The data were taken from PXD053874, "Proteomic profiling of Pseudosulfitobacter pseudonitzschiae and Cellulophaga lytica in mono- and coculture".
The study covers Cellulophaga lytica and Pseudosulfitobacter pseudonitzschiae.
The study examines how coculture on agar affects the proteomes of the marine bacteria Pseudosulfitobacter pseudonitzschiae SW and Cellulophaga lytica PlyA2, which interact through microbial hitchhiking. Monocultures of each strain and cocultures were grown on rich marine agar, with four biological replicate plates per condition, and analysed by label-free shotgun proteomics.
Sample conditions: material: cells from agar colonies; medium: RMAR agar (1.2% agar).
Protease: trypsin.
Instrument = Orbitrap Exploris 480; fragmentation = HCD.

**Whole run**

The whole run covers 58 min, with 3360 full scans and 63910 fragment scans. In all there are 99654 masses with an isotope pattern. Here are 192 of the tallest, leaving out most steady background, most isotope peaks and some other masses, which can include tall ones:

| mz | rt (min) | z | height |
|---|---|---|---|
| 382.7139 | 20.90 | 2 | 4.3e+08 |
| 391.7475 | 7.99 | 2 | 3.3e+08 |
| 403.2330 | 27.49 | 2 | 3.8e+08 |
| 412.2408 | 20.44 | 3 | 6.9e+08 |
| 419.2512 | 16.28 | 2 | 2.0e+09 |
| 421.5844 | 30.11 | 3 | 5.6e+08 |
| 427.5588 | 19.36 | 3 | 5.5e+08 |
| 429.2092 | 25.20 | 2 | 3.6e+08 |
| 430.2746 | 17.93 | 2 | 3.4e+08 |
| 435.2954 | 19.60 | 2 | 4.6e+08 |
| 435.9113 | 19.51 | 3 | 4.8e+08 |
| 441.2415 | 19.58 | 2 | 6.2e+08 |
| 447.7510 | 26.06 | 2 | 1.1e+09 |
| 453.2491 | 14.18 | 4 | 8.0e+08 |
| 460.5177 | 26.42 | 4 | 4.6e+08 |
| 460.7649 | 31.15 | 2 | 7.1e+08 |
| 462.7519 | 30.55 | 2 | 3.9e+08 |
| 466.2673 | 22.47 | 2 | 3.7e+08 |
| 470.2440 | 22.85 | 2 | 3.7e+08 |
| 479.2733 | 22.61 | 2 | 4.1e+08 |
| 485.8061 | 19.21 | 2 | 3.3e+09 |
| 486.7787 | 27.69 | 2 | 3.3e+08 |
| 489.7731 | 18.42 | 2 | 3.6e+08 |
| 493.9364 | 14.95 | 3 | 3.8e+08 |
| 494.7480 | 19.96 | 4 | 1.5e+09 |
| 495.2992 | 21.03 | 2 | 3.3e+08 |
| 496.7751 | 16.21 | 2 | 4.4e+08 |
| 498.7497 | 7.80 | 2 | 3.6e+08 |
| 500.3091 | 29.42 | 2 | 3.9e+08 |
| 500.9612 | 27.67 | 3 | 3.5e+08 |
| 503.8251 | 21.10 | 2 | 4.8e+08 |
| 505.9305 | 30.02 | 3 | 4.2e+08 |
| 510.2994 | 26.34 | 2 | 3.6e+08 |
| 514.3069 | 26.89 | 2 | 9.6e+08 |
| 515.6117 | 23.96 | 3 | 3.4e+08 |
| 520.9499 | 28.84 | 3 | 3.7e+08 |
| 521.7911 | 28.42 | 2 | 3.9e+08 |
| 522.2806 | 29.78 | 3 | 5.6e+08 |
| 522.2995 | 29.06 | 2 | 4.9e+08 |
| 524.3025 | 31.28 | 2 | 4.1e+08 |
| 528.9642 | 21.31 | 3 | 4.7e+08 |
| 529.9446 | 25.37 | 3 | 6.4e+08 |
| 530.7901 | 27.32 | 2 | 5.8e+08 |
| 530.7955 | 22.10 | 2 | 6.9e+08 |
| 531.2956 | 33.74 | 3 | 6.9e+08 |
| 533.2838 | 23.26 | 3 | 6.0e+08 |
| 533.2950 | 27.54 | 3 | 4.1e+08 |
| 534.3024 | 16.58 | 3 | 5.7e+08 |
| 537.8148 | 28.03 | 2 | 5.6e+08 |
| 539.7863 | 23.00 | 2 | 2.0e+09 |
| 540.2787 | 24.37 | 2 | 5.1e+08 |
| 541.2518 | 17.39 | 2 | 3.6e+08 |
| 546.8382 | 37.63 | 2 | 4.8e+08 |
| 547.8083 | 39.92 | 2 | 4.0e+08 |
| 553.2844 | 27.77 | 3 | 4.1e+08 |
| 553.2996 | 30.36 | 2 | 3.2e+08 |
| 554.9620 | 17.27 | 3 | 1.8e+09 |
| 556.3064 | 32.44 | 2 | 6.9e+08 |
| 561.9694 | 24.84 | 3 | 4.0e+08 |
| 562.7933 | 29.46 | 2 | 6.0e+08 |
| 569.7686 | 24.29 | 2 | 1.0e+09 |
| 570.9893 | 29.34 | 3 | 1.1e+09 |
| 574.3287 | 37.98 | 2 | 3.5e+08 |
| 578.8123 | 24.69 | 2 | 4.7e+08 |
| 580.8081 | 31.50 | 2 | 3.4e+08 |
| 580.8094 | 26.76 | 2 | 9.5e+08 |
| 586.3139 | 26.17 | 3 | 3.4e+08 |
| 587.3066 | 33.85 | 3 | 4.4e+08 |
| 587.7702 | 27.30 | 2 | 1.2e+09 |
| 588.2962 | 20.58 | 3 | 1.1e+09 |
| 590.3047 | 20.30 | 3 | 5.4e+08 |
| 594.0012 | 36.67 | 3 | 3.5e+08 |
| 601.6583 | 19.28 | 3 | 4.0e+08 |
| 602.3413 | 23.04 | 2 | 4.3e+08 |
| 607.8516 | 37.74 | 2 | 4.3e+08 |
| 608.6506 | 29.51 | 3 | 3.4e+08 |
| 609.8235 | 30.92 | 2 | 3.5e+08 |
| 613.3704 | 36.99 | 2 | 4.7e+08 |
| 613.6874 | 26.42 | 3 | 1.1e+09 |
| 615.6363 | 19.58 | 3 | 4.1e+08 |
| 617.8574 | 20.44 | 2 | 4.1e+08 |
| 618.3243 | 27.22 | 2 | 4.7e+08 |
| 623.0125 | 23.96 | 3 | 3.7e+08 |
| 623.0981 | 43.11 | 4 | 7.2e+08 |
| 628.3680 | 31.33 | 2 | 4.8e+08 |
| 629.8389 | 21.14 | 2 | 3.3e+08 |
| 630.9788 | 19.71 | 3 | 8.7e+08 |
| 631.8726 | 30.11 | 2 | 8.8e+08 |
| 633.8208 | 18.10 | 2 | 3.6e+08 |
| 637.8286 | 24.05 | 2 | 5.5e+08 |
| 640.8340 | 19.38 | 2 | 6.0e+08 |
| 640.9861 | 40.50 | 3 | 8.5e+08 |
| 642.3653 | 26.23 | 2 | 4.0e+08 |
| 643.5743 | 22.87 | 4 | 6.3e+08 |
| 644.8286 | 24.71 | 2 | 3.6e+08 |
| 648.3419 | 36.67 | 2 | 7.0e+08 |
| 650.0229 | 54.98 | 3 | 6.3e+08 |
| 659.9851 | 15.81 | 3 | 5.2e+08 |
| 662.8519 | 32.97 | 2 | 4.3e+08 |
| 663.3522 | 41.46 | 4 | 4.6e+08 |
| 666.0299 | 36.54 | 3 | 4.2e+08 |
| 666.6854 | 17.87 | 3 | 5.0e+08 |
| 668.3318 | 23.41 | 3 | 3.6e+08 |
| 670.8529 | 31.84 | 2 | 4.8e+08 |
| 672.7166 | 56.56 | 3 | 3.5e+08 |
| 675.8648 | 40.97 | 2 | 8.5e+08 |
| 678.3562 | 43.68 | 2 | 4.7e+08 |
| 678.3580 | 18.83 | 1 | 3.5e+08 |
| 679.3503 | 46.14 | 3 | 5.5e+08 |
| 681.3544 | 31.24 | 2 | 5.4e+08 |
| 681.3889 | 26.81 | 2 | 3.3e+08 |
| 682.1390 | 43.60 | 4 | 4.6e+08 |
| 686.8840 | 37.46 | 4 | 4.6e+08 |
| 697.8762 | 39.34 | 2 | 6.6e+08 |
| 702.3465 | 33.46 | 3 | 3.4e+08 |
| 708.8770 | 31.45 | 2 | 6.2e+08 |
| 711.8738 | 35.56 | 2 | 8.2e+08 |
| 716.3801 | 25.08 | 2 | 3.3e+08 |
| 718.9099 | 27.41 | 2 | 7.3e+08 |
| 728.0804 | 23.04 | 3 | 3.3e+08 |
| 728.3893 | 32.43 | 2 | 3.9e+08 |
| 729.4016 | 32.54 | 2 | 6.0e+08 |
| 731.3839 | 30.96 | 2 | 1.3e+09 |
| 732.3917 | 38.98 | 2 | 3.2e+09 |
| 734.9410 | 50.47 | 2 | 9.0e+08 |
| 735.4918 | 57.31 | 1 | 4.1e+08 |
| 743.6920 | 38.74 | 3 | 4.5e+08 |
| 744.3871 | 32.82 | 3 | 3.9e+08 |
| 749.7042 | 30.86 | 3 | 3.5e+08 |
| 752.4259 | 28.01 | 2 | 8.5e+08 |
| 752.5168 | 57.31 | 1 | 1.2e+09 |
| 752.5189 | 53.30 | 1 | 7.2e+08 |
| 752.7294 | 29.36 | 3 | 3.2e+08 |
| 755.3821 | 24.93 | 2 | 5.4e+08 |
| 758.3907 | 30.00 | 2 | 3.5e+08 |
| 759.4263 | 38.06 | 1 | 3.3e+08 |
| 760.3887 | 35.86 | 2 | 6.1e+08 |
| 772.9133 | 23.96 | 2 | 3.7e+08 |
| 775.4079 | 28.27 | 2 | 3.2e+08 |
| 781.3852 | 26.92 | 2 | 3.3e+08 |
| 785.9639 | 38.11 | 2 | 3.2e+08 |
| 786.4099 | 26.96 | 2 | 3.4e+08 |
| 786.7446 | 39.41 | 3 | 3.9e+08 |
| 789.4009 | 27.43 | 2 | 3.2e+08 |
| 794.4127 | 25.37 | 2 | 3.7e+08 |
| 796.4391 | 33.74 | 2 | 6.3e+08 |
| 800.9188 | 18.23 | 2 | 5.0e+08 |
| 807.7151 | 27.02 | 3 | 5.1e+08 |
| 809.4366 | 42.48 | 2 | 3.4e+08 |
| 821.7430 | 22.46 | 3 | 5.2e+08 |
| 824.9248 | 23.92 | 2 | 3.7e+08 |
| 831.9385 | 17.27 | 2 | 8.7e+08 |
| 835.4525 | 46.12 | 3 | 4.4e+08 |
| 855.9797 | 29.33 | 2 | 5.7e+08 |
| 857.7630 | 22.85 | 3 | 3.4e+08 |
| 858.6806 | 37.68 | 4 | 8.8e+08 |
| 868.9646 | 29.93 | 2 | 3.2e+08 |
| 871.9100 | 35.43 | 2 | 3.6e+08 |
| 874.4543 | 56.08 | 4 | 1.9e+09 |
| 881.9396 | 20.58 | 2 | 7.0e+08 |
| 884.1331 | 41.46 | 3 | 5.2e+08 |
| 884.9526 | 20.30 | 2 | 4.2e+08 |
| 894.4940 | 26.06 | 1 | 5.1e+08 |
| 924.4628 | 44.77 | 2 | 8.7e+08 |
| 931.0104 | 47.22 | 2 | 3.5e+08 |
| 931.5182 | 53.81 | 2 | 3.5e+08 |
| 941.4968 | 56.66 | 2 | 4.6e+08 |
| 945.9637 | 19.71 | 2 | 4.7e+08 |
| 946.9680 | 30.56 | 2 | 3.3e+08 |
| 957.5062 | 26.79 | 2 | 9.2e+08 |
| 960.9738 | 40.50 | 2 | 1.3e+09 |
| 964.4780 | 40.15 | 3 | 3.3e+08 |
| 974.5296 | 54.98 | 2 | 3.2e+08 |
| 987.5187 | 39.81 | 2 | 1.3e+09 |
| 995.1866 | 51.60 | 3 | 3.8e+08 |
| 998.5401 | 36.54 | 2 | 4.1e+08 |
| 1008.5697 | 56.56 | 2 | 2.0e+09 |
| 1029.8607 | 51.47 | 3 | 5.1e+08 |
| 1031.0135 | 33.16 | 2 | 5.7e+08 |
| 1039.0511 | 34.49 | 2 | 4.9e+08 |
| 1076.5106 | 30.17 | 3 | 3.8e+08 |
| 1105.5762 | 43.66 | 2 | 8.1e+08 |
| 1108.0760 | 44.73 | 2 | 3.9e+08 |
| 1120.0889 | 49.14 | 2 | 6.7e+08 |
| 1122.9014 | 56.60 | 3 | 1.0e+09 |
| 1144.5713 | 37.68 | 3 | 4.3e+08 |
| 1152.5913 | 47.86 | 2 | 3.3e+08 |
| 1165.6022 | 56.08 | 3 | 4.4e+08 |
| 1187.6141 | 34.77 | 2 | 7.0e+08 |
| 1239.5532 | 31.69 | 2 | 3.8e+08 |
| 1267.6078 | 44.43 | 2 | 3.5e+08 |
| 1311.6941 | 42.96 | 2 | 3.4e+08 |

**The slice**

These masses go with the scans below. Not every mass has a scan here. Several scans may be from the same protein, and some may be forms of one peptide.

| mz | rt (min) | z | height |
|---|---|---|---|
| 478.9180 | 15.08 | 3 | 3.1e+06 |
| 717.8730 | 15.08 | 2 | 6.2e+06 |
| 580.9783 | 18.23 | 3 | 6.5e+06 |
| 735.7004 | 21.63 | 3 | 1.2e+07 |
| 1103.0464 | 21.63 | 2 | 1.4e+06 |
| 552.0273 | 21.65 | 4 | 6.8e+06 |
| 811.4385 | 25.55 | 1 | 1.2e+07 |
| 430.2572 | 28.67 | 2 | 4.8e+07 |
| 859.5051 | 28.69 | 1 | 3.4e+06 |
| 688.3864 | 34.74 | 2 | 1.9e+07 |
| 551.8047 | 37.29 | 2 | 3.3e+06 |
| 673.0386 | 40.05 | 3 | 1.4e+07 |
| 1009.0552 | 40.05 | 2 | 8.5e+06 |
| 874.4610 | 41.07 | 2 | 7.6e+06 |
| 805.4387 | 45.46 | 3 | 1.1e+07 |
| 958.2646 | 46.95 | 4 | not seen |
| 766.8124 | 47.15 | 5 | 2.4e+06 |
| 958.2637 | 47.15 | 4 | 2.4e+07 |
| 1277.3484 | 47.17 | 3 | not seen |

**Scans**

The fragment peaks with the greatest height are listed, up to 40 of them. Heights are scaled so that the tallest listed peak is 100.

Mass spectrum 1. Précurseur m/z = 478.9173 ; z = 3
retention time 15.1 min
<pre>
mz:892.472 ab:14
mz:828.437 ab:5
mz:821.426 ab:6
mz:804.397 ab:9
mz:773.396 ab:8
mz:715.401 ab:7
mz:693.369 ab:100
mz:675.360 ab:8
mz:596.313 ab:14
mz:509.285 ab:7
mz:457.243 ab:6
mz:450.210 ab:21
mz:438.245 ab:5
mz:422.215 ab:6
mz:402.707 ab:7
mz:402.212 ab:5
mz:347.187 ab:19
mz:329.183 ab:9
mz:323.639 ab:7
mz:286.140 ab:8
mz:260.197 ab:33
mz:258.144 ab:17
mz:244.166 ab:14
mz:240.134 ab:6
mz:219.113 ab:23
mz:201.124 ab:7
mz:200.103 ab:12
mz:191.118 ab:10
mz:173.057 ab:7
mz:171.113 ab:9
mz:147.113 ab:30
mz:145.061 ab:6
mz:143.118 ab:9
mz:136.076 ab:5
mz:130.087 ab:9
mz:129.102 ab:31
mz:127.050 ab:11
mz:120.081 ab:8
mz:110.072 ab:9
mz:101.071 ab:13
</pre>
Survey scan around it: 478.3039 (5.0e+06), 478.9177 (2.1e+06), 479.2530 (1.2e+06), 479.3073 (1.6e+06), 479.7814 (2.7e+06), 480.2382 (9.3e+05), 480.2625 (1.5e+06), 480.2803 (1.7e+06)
Assignments: 101.071: immonium Q; 110.072: immonium H; 129.102: y1-H2O; 130.087: y1-NH3; 143.118: GI-CO internal; 145.061: a2; 147.113: y1; 171.113: GI internal; 173.057: b2; 191.118: y3++; 200.103: AQ internal; 201.124: LS internal; 244.166: y2; 258.144: a3; 286.140: b3; 329.183: SGIA internal; 347.187: y7++; 402.212: y8-H2O++; 402.707: y8-NH3++; 438.245: y4; 450.210: PSAGH internal; 509.285: y5; 596.313: y6; 675.360: y7-H2O; 693.369: y7; 804.397: y8-NH3; 821.426: y8; 892.472: y9
First choice: GDLSGIAQPSAGHPK
Certainty: 0.99
Competing matches: none close

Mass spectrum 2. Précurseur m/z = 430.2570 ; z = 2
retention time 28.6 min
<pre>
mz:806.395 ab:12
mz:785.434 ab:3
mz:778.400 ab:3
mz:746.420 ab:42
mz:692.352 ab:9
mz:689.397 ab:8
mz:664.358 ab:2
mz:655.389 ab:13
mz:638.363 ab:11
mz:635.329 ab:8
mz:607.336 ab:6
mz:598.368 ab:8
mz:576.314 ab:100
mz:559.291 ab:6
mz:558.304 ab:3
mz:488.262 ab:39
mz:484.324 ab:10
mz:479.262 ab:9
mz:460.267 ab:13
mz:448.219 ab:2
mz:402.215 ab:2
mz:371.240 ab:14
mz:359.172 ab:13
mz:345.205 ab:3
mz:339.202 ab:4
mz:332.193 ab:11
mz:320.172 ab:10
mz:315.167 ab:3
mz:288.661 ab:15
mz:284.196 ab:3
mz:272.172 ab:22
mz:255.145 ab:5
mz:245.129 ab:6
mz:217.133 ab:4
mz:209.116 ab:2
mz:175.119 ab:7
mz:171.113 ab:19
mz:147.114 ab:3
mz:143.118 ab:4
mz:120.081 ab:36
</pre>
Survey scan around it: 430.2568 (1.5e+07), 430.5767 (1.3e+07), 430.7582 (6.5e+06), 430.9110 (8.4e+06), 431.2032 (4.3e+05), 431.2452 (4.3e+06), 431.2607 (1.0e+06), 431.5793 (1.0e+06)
Assignments: 120.081: immonium F; 143.118: a2; 147.114: y1; 171.113: b2; 217.133: PF-CO internal; 245.129: PF internal; 284.196: b3; 288.661: y5++; 315.167: y3-NH3; 332.193: y3; 345.205: y6++; 359.172: PFN internal; 479.262: y4; 559.291: y5-NH3; 576.314: y5; 689.397: y6; 746.420: y7
First choice: IGLPFNAK
Certainty: 0.99
Competing matches: none close
Looks chimeric with: RYPAFGNLVPR/3 at m/z 430.58, with 175.119: y1; 272.172: y2; 320.172: b2; 371.240: y3; 484.324: y4; 488.262: b4; 598.368: y5; 635.329: b5; 655.389: y6; 692.352: b6; 806.395: b7

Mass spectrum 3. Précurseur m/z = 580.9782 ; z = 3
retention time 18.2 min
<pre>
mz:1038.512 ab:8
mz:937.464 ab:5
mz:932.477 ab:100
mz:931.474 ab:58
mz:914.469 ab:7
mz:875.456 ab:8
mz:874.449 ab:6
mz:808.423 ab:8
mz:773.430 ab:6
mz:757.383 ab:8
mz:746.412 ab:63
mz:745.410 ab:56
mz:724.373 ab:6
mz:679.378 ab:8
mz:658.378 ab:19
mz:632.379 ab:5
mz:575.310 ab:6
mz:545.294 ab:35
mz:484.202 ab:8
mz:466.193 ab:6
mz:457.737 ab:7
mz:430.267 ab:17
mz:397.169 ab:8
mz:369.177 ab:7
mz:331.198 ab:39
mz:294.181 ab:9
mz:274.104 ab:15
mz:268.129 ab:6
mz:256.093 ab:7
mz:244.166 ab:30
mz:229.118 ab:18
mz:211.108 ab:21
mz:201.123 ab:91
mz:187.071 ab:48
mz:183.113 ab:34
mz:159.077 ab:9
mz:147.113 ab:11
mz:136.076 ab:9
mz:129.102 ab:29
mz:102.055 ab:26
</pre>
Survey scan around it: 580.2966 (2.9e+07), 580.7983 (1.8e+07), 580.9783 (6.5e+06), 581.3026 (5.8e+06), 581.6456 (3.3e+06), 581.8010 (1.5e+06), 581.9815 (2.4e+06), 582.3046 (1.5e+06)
Assignments: 102.055: immonium E; 129.102: y1-H2O; 136.076: immonium Y; 147.113: y1; 294.181: y2; 632.379: b5; 679.378: y6; 724.373: b13++; 757.383: y13++; 808.423: y7; 937.464: y8; 1038.512: y9
First choice: KVLQYATEEGKAEFK
Certainty: 0.90
Competing matches: none close
Looks chimeric with: EVGESIDVSPK/2 at m/z 580.30, with 229.118: b2; 244.166: y2; 331.198: y3; 430.267: y4; 545.294: y5; 658.378: y6; 745.410: y7; 874.449: y8; 931.474: y9

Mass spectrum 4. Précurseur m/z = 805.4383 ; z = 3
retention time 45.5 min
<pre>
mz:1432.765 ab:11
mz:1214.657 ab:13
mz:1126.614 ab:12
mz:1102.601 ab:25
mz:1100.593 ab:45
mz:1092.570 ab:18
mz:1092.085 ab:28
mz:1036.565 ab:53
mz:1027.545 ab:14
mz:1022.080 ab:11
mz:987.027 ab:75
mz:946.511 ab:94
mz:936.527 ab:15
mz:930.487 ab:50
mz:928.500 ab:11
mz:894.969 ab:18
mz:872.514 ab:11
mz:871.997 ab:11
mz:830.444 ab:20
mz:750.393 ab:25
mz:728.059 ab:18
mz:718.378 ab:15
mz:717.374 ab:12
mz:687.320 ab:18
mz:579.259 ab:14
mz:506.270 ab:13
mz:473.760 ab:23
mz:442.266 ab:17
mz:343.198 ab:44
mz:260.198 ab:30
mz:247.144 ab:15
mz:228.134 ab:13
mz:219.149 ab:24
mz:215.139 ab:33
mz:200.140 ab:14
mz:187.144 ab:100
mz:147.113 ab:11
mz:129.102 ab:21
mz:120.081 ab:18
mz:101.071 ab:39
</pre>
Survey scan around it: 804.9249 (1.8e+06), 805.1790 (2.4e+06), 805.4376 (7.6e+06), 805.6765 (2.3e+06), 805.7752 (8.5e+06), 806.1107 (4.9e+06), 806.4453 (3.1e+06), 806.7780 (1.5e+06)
Assignments: 101.071: immonium Q; 129.102: y1-H2O; 147.113: y1; 187.144: a2; 200.140: QV-CO internal; 215.139: b2; 228.134: QV internal; 260.198: y2; 343.198: b3; 442.266: b4; 473.760: y8++; 506.270: y4; 687.320: PVMLMD internal; 750.393: y6; 830.444: y15++; 894.969: y16++; 928.500: y8-H2O; 930.487: y17++; 946.511: y8; 987.027: y18++; 1036.565: y19++; 1092.085: y20-NH3++; 1100.593: y20++; 1102.601: y10; 1432.765: y13
First choice: TLQVLAENLSDKGVPVMLMDLK
Certainty: 0.99
Competing matches: none close

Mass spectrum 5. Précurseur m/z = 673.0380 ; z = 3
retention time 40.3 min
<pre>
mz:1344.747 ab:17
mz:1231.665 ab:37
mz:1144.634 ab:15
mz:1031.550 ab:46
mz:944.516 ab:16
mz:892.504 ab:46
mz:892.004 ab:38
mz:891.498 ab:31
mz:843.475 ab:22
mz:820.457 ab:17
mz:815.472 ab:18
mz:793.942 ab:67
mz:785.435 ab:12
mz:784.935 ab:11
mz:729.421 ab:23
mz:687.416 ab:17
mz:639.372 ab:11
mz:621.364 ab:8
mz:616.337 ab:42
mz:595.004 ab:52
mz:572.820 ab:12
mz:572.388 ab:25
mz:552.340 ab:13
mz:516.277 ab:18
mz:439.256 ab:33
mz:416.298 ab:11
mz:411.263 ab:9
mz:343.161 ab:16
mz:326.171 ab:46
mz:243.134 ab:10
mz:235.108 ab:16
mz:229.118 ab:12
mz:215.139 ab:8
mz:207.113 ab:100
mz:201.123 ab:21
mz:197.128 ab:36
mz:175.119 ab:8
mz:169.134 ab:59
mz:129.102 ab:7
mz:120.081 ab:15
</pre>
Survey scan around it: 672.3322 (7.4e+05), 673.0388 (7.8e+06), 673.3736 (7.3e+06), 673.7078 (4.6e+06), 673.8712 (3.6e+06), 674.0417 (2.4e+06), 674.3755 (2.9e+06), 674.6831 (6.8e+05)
Assignments: 120.081: immonium F; 169.134: PV-CO internal; 175.119: y1; 197.128: PV internal; 201.123: LS internal; 207.113: a2; 215.139: EI-CO internal; 229.118: VE internal; 235.108: b2; 243.134: EI internal; 326.171: PVE internal; 416.298: y3; 439.256: PVEI internal; 516.277: y9++; 552.340: PVEIL internal; 572.388: y5; 572.820: y10++; 595.004: y16+++; 616.337: y11++; 639.372: PVEILS internal; 687.416: y6; 729.421: y13++; 784.935: y14-H2O++; 785.435: y14-NH3++; 793.942: y14++; 815.472: y7; 843.475: y15++; 892.004: y16++; 892.504: y16++ 13C; 944.516: y8; 1031.550: y9; 1144.634: y10; 1231.665: y11; 1344.747: y12
First choice: SFPVEILSLSEQDGVKLR
Certainty: 0.99
Competing matches: none close

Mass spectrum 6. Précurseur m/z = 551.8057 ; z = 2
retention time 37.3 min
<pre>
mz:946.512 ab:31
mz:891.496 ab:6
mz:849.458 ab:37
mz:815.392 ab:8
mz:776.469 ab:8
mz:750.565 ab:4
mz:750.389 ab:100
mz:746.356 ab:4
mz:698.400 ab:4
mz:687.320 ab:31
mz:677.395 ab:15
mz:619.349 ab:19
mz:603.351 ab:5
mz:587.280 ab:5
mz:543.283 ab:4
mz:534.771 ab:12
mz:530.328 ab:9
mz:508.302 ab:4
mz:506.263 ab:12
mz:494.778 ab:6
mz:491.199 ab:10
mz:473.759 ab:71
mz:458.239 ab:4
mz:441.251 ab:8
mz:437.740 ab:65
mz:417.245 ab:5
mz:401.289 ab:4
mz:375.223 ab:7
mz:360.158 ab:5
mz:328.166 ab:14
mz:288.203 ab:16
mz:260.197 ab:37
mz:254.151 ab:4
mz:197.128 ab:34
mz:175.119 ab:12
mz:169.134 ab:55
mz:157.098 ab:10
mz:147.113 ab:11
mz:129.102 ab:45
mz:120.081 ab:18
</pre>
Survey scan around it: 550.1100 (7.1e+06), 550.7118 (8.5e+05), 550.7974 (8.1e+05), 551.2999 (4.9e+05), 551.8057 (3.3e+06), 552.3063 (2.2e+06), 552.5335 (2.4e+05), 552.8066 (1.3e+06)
Compared with scan 4, the neutral mass is about 1311.70 Da lighter. The peaks in common include that scan's y1, y2, y4, y6, y8 and y8++.
Assignments: 129.102: a2; 147.113: y1; 157.098: b2; 169.134: VP-CO internal; 197.128: VP internal; 254.151: b3; 260.197: y2; 328.166: PVM internal; 360.158: LMD internal; 375.223: y3; 441.251: PVML internal; 473.759: y8++; 491.199: MLMD internal; 506.263: y4; 619.349: y5; 687.320: PVMLMD internal; 750.389: y6; 849.458: y7; 946.512: y8
First choice: GVPVMLMDLK
Certainty: 0.99
Competing matches: none close

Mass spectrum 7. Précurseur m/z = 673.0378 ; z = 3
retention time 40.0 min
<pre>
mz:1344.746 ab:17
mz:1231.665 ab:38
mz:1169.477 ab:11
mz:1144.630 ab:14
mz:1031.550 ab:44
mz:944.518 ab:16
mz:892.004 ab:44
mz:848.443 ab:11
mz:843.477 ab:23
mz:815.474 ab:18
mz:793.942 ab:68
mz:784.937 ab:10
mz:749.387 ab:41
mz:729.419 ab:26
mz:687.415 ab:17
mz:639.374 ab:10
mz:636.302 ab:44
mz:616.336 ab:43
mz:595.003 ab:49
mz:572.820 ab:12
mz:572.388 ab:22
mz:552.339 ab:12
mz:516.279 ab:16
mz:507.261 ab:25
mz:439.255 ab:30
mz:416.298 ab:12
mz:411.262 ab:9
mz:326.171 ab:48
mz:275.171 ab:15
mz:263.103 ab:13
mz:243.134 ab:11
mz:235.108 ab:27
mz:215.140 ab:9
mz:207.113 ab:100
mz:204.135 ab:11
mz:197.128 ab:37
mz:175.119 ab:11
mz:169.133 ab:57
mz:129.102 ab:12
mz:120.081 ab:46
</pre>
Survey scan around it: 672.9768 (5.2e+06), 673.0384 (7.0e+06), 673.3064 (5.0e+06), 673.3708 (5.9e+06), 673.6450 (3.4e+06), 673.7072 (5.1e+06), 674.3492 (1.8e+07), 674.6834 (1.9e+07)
The same precursor as scan 5 and at about the same time. Shared peaks include that scan's y11, y11++, y12, y13++, y14++, y15++, y16++ and y16+++.
Assignments: 120.081: immonium F; 169.133: PV-CO internal; 175.119: y1; 197.128: PV internal; 207.113: a2; 215.140: EI-CO internal; 235.108: b2; 243.134: EI internal; 326.171: PVE internal; 416.298: y3; 439.255: PVEI internal; 516.279: y9++; 552.339: PVEIL internal; 572.388: y5; 572.820: y10++; 595.003: y16+++; 616.336: y11++; 639.374: PVEILS internal; 687.415: y6; 729.419: y13++; 784.937: y14-H2O++; 793.942: y14++; 815.474: y7; 843.477: y15++; 892.004: y16++; 944.518: y8; 1031.550: y9; 1144.630: y10; 1231.665: y11; 1344.746: y12
First choice: SFPVEILSLSEQDGVKLR
Certainty: 0.99
Competing matches: none close

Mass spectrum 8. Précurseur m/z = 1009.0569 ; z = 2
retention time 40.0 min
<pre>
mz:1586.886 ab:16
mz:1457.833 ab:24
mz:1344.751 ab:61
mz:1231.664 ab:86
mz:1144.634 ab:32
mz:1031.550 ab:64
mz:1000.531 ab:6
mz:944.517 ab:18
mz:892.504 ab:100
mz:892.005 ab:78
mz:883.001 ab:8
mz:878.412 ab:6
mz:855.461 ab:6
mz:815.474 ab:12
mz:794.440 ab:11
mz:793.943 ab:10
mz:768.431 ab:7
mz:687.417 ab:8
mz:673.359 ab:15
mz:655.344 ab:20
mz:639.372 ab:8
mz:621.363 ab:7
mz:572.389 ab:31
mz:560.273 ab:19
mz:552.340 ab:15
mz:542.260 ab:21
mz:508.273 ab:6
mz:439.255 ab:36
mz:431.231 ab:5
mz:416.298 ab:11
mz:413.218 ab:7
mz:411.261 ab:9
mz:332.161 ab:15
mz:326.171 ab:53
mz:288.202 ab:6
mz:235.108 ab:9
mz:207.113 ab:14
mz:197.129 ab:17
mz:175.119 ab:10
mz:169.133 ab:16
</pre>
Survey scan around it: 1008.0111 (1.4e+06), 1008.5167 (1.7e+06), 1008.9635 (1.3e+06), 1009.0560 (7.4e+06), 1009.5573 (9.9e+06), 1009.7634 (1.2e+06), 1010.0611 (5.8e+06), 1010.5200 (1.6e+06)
Same neutral mass as scan 5, in a different charge state and at about the same time. Recurring here: scan 5's y7, y8, y9, y10, y11, y12, y14++ and y16++.
Assignments: 169.133: PV-CO internal; 175.119: y1; 197.129: PV internal; 207.113: a2; 235.108: b2; 288.202: y2; 326.171: PVE internal; 332.161: b3; 413.218: b4-H2O; 416.298: y3; 431.231: b4; 439.255: PVEI internal; 542.260: b5-H2O; 552.340: PVEIL internal; 560.273: b5; 572.389: y5; 639.372: PVEILS internal; 655.344: b6-H2O; 673.359: b6; 687.417: y6; 768.431: b7-H2O; 793.943: y14++; 794.440: y14++ 13C; 815.474: y7; 855.461: b8-H2O; 883.001: y16-H2O++; 892.005: y16++; 892.504: y16++ 13C; 944.517: y8; 1000.531: precursor-NH3++; 1031.550: y9; 1144.634: y10; 1231.664: y11; 1344.751: y12; 1457.833: y13; 1586.886: y14
First choice: SFPVEILSLSEQDGVKLR
Certainty: 0.99
Competing matches: none close

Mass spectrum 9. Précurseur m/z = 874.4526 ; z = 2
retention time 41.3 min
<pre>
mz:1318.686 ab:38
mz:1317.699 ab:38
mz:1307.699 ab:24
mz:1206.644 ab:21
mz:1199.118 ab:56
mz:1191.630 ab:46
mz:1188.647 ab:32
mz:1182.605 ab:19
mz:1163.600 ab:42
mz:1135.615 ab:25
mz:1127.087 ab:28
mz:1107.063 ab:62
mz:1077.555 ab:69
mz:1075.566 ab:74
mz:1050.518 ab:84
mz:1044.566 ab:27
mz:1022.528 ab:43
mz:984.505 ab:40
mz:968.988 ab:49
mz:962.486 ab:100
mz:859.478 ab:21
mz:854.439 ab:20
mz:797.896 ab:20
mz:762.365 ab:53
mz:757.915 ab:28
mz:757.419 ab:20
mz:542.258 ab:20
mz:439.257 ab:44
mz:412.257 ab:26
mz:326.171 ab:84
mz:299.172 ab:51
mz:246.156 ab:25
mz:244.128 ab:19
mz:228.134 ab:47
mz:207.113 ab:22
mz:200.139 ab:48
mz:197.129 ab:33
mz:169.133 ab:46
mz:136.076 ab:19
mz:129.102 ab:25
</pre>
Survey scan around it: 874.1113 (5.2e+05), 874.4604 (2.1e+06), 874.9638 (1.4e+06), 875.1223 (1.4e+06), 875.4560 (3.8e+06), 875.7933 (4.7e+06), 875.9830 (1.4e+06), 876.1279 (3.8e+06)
Compared with scan 7, the neutral mass is about 269.20 Da lighter. Moved by the same mass, divided by the ion's charge: scan 7's y9 to 762.365 (y7 here), y11 to 962.486 (y9 here), y12 to 1075.566 (y10 here), y16++ to 757.419 (y14++ here).
Assignments: 129.102: y1-H2O; 207.113: a2; 326.171: PVE internal; 439.257: PVEI internal; 542.258: b5-H2O; 757.419: y14++; 757.915: y14++ 13C; 762.365: y7; 962.486: y9; 1075.566: y10; 1188.647: y11; 1317.699: y12
First choice: SFPVEILSLSEQDGVK
Certainty: 0.90
Competing matches: none close

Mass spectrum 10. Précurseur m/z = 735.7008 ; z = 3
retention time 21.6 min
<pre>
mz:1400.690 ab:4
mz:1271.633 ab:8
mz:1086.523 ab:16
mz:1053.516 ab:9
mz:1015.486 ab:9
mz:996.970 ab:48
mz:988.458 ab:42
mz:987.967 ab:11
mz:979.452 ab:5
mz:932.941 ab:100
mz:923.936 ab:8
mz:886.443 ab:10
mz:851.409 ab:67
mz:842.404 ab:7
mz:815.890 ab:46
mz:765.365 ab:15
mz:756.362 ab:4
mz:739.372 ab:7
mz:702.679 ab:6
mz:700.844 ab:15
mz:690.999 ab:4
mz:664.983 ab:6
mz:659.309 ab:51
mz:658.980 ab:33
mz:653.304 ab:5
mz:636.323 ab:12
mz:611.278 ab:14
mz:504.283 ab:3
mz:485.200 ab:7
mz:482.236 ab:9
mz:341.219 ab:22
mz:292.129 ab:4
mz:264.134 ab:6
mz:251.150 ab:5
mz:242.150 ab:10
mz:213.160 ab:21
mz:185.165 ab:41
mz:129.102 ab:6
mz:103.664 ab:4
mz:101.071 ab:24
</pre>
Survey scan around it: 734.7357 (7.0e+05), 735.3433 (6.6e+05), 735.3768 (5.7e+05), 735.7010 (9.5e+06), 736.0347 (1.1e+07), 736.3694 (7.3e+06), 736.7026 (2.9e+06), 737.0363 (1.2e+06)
Assignments: 101.071: immonium Q; 185.165: a2; 213.160: b2; 242.150: LQ internal; 264.134: QY-CO internal; 292.129: QY internal; 341.219: b3; 482.236: y4; 504.283: b4; 611.278: y5; 636.323: y11++; 664.983: y17+++; 700.844: y12++; 702.679: y18+++; 739.372: y6; 756.362: y13-H2O++; 765.365: y13++; 815.890: y14++; 842.404: y15-H2O++; 851.409: y15++; 886.443: y7; 923.936: y16-H2O++; 932.941: y16++; 987.967: y17-H2O++; 988.458: y17-NH3++; 996.970: y17++; 1015.486: y8; 1053.516: y18++; 1086.523: y9; 1271.633: y11; 1400.690: y12
First choice: VLQYATEEGKAEFKESYGR
Certainty: 0.99
Competing matches: none close

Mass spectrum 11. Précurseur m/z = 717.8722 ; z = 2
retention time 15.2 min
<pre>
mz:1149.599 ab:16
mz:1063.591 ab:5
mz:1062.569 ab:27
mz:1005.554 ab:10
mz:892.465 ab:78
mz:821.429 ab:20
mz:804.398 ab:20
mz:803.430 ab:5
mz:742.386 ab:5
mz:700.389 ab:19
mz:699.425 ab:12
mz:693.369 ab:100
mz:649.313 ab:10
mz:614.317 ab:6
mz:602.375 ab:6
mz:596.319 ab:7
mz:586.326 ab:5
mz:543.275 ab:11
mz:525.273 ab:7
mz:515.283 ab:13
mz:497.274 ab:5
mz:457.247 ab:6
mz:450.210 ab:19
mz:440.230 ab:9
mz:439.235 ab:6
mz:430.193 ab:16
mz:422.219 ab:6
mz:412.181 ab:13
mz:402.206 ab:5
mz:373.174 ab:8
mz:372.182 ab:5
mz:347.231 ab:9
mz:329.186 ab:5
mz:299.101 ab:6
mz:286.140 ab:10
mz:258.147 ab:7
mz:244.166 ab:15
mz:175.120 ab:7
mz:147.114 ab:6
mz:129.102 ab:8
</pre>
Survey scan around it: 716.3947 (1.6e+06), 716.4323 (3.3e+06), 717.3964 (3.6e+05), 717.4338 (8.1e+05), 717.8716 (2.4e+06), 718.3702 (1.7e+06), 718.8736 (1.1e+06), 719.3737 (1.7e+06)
The same neutral mass as scan 1, at another charge and at about the same time. Recurring here: that scan's b3, y1, y2, y6, y7, y8 and y9.
Assignments: 129.102: y1-H2O; 147.114: y1; 244.166: y2; 258.147: a3; 286.140: b3; 373.174: b4; 402.206: y8-H2O++; 412.181: b5-H2O; 430.193: b5; 450.210: PSAGH internal; 515.283: a6; 525.273: b6-H2O; 543.275: b6; 596.319: y6; 614.317: b7; 693.369: y7; 742.386: b8; 803.430: y8-H2O; 804.398: y8-NH3; 821.429: y8; 892.465: y9; 1005.554: y10; 1062.569: y11; 1149.599: y12
First choice: GDLSGIAQPSAGHPK
Certainty: 0.99
Competing matches: none close

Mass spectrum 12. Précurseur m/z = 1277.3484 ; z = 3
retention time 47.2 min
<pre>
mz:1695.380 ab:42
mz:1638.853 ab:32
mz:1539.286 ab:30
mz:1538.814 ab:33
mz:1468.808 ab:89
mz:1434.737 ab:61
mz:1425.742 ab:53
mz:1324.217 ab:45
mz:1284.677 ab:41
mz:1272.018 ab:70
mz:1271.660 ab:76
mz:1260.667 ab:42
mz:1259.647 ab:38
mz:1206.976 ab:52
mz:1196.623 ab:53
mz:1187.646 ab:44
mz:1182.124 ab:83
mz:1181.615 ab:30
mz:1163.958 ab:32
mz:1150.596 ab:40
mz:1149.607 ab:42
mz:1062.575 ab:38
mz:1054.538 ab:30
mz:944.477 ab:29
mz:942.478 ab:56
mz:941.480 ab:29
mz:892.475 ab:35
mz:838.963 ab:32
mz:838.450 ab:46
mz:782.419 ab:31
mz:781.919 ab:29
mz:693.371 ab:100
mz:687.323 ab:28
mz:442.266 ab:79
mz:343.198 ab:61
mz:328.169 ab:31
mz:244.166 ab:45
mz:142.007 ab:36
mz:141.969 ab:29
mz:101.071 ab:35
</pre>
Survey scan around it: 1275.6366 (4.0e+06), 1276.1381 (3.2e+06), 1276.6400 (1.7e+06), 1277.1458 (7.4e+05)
Compared with scan 4, the neutral mass is about 1415.73 Da heavier. Recurring here: that scan's b3 and b4. Moved by the same mass, divided by the ion's charge: that scan's y8++ to 1181.615 (y23++ here).
Assignments: 101.071: immonium Q; 244.166: y2; 328.169: PVM internal; 343.198: b3; 442.266: b4; 687.323: PVMLMD internal; 693.371: y7; 781.919: y16++; 782.419: y16++ 13C; 838.450: y17++; 892.475: y9; 1062.575: y11; 1149.607: y12; 1181.615: y23++; 1182.124: y23++ 13C; 1259.647: y25++; 1271.660: precursor-NH3+++; 1284.677: b24++; 1434.737: y15; 1468.808: b14
First choice: TLQVLAENLSDKGVPVMLMDLKGDLSGIAQPSAGHPK
Certainty: 0.90
Competing matches: none close

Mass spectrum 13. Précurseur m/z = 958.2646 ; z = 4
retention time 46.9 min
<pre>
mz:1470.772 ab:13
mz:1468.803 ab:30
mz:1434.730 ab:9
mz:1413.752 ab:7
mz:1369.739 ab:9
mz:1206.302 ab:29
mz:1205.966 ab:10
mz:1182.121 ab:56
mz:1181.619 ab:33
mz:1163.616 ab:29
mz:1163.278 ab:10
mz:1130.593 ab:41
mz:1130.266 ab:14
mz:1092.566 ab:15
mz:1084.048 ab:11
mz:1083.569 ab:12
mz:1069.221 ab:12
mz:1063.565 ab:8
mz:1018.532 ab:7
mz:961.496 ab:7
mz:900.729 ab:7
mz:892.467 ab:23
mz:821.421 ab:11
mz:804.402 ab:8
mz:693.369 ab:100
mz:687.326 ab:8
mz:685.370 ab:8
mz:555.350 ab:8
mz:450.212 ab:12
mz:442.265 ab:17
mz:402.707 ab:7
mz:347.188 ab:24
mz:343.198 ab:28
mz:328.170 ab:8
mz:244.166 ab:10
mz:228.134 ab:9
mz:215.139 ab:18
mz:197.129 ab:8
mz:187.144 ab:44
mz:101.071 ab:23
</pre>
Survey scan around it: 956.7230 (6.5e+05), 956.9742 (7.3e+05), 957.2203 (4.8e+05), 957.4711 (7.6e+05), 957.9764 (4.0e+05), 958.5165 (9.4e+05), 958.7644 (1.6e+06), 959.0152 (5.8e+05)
The same neutral mass as scan 12, in a different charge state and at about the same time. The peaks in common include scan 12's b3, b4, b14, y2, y7, y9, y15 and y23++.
Assignments: 101.071: immonium Q; 187.144: a2; 197.129: b2-H2O; 215.139: b2; 228.134: QV internal; 244.166: y2; 328.170: PVM internal; 343.198: b3; 347.188: y7++; 402.707: y8-NH3++; 442.265: b4; 450.212: PSAGH internal; 555.350: b5; 685.370: b13++; 687.326: PVMLMD internal; 693.369: y7; 804.402: y8-NH3; 821.421: y8; 892.467: y9; 961.496: y19++; 1092.566: y32+++; 1130.266: y33+++; 1130.593: y33+++ 13C; 1163.278: y34+++; 1163.616: y34+++ 13C; 1181.619: y23++; 1182.121: y23++ 13C; 1205.966: y35+++; 1206.302: y35+++ 13C; 1369.739: b13; 1434.730: y15; 1468.803: b14
First choice: TLQVLAENLSDKGVPVMLMDLKGDLSGIAQPSAGHPK
Certainty: 0.90
Competing matches: none close

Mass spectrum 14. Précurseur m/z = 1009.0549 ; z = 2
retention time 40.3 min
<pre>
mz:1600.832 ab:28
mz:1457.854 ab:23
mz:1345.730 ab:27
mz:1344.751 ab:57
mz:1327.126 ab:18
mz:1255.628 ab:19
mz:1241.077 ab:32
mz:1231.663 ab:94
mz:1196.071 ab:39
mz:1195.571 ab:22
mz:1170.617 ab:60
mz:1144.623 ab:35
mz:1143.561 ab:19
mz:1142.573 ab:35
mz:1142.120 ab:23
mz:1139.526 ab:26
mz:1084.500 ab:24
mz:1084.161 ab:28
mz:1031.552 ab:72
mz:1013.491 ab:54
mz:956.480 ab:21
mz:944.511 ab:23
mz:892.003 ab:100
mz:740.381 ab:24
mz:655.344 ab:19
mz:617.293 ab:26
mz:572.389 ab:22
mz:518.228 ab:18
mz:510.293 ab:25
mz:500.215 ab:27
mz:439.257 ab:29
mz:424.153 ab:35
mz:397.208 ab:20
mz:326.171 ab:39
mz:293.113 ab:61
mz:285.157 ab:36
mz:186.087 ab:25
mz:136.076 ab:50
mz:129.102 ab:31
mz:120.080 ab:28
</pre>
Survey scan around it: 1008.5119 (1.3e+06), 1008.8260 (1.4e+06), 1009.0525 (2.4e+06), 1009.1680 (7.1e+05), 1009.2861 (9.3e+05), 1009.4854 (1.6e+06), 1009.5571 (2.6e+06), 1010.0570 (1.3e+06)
The same neutral mass as scan 5, in a different charge state and at about the same time. Shared peaks include scan 5's y5, y8, y9, y10, y11, y12 and y16++.
Assignments: 120.080: immonium F; 326.171: PVE internal; 439.257: PVEI internal; 572.389: y5; 655.344: b6-H2O; 892.003: y16++; 944.511: y8; 1031.552: y9; 1144.623: y10; 1231.663: y11; 1344.751: y12; 1457.854: y13
First choice: SFPVEILSLSEQDGVKLR
Certainty: 0.90
Competing matches: none close

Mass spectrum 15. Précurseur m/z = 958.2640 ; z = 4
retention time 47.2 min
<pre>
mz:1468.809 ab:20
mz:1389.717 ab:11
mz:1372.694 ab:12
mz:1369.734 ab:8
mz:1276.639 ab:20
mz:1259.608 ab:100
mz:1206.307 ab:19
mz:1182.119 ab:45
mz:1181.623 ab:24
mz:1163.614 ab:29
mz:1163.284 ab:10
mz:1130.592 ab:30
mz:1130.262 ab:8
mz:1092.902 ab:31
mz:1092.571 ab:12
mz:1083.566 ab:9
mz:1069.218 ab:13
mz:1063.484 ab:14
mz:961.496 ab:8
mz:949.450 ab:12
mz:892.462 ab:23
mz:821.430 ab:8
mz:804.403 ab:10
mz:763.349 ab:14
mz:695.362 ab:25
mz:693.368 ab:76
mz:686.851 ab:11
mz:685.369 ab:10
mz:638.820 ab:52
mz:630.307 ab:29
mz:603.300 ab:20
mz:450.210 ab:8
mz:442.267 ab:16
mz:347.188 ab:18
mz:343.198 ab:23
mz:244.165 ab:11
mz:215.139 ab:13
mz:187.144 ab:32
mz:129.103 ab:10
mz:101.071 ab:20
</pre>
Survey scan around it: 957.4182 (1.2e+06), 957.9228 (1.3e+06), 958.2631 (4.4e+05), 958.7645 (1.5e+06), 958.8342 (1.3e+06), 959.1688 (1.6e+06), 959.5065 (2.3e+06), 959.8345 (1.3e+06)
Same precursor as scan 13 and at about the same time. Recurring here: scan 13's y7++, y8, y9, y19++, y23++, y32+++, y33+++ and y34+++.
Assignments: 101.071: immonium Q; 129.103: y1-H2O; 187.144: a2; 215.139: b2; 244.165: y2; 343.198: b3; 347.188: y7++; 442.267: b4; 450.210: PSAGH internal; 685.369: b13++; 693.368: y7; 804.403: y8-NH3; 821.430: y8; 892.462: y9; 961.496: y19++; 1083.566: y21++; 1092.571: y32+++; 1092.902: y32+++ 13C; 1130.262: y33+++; 1130.592: y33+++ 13C; 1163.284: y34+++; 1163.614: y34+++ 13C; 1181.623: y23++; 1182.119: y23++ 13C; 1369.734: b13; 1468.809: b14
First choice: TLQVLAENLSDKGVPVMLMDLKGDLSGIAQPSAGHPK
Certainty: 0.90
Competing matches: none close
Looks chimeric with: SGLYDKVWQAGAILLPVNSVGVMGDER/3 at m/z 958.84, with 1063.484: y10; 1259.608: y12; 1276.639: b12; 1372.694: y13; 1389.717: b13

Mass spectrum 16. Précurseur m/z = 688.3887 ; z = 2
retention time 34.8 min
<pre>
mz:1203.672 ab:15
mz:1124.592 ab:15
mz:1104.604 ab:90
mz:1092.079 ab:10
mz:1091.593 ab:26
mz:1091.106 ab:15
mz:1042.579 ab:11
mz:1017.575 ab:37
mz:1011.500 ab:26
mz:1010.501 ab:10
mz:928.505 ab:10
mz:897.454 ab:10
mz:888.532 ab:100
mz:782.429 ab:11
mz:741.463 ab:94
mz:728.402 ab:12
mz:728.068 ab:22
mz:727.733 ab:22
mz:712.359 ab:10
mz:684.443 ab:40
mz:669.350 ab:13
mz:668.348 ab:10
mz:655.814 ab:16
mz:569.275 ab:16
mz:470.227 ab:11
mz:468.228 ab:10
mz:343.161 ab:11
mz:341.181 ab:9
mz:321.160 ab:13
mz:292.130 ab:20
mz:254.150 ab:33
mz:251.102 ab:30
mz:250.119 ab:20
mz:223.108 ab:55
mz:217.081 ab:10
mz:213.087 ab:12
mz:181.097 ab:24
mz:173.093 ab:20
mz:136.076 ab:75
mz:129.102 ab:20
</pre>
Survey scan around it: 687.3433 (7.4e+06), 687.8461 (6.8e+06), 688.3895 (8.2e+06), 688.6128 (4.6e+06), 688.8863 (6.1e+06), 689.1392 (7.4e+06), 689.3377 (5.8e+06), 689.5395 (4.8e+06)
Assignments: 173.093: b2; 217.081: SE internal; 254.150: b3-H2O; 341.181: b4-H2O; 470.227: b5-H2O; 684.443: y6; 741.463: y7; 888.532: y8; 1017.575: y9; 1104.604: y10; 1203.672: y11
First choice: ATVSEFGPVLLSR
Certainty: 0.90
Competing matches: none close

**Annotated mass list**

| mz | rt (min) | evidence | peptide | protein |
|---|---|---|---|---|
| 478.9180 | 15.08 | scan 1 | GDLSGIAQPSAGHPK | Helicase HerA-like C-terminal domain-containing protein (F0RF38) |
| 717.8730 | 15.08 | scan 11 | GDLSGIAQPSAGHPK | Helicase HerA-like C-terminal domain-containing protein (F0RF38) |
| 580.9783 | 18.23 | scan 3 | KVLQYATEEGKAEFK | Helicase HerA-like C-terminal domain-containing protein (F0RF38) |
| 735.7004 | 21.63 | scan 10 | VLQYATEEGKAEFKESYGR | Helicase HerA-like C-terminal domain-containing protein (F0RF38) |
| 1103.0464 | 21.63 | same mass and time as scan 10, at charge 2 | VLQYATEEGKAEFKESYGR | Helicase HerA-like C-terminal domain-containing protein (F0RF38) |
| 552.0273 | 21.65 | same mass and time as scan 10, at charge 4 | VLQYATEEGKAEFKESYGR | Helicase HerA-like C-terminal domain-containing protein (F0RF38) |
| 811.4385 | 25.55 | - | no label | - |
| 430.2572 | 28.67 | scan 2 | IGLPFNAK | Helicase HerA-like C-terminal domain-containing protein (F0RF38) |
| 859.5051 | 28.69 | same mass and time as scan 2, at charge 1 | IGLPFNAK | Helicase HerA-like C-terminal domain-containing protein (F0RF38) |
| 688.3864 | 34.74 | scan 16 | ATVSEFGPVLLSR | Helicase HerA-like C-terminal domain-containing protein (F0RF38) |
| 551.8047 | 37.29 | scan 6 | GVPVMLMDLK | Helicase HerA-like C-terminal domain-containing protein (F0RF38) |
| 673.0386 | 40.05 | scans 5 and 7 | SFPVEILSLSEQDGVKLR | Helicase HerA-like C-terminal domain-containing protein (F0RF38) |
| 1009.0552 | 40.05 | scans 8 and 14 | SFPVEILSLSEQDGVKLR | Helicase HerA-like C-terminal domain-containing protein (F0RF38) |
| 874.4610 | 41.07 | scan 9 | SFPVEILSLSEQDGVK | Helicase HerA-like C-terminal domain-containing protein (F0RF38) |
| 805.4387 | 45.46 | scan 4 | TLQVLAENLSDKGVPVMLMDLK | Helicase HerA-like C-terminal domain-containing protein (F0RF38) |
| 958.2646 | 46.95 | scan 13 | TLQVLAENLSDKGVPVMLMDLKGDLSGIAQPSAGHPK | Helicase HerA-like C-terminal domain-containing protein (F0RF38) |
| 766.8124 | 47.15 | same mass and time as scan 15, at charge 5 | TLQVLAENLSDKGVPVMLMDLKGDLSGIAQPSAGHPK | Helicase HerA-like C-terminal domain-containing protein (F0RF38) |
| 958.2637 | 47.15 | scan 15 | TLQVLAENLSDKGVPVMLMDLKGDLSGIAQPSAGHPK | Helicase HerA-like C-terminal domain-containing protein (F0RF38) |
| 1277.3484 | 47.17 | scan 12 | TLQVLAENLSDKGVPVMLMDLKGDLSGIAQPSAGHPK | Helicase HerA-like C-terminal domain-containing protein (F0RF38) |

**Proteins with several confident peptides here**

- Scans 1, 2, 3, 4, 5, 6, 7, 8, 9, 10, 11, 12, 13, 14, 15 and 16: 10 peptides of Helicase HerA-like C-terminal domain-containing protein (Celly_2192, F0RF38). These scans cover residues 63-99, 107-145 and 179-198 of its 502 residues.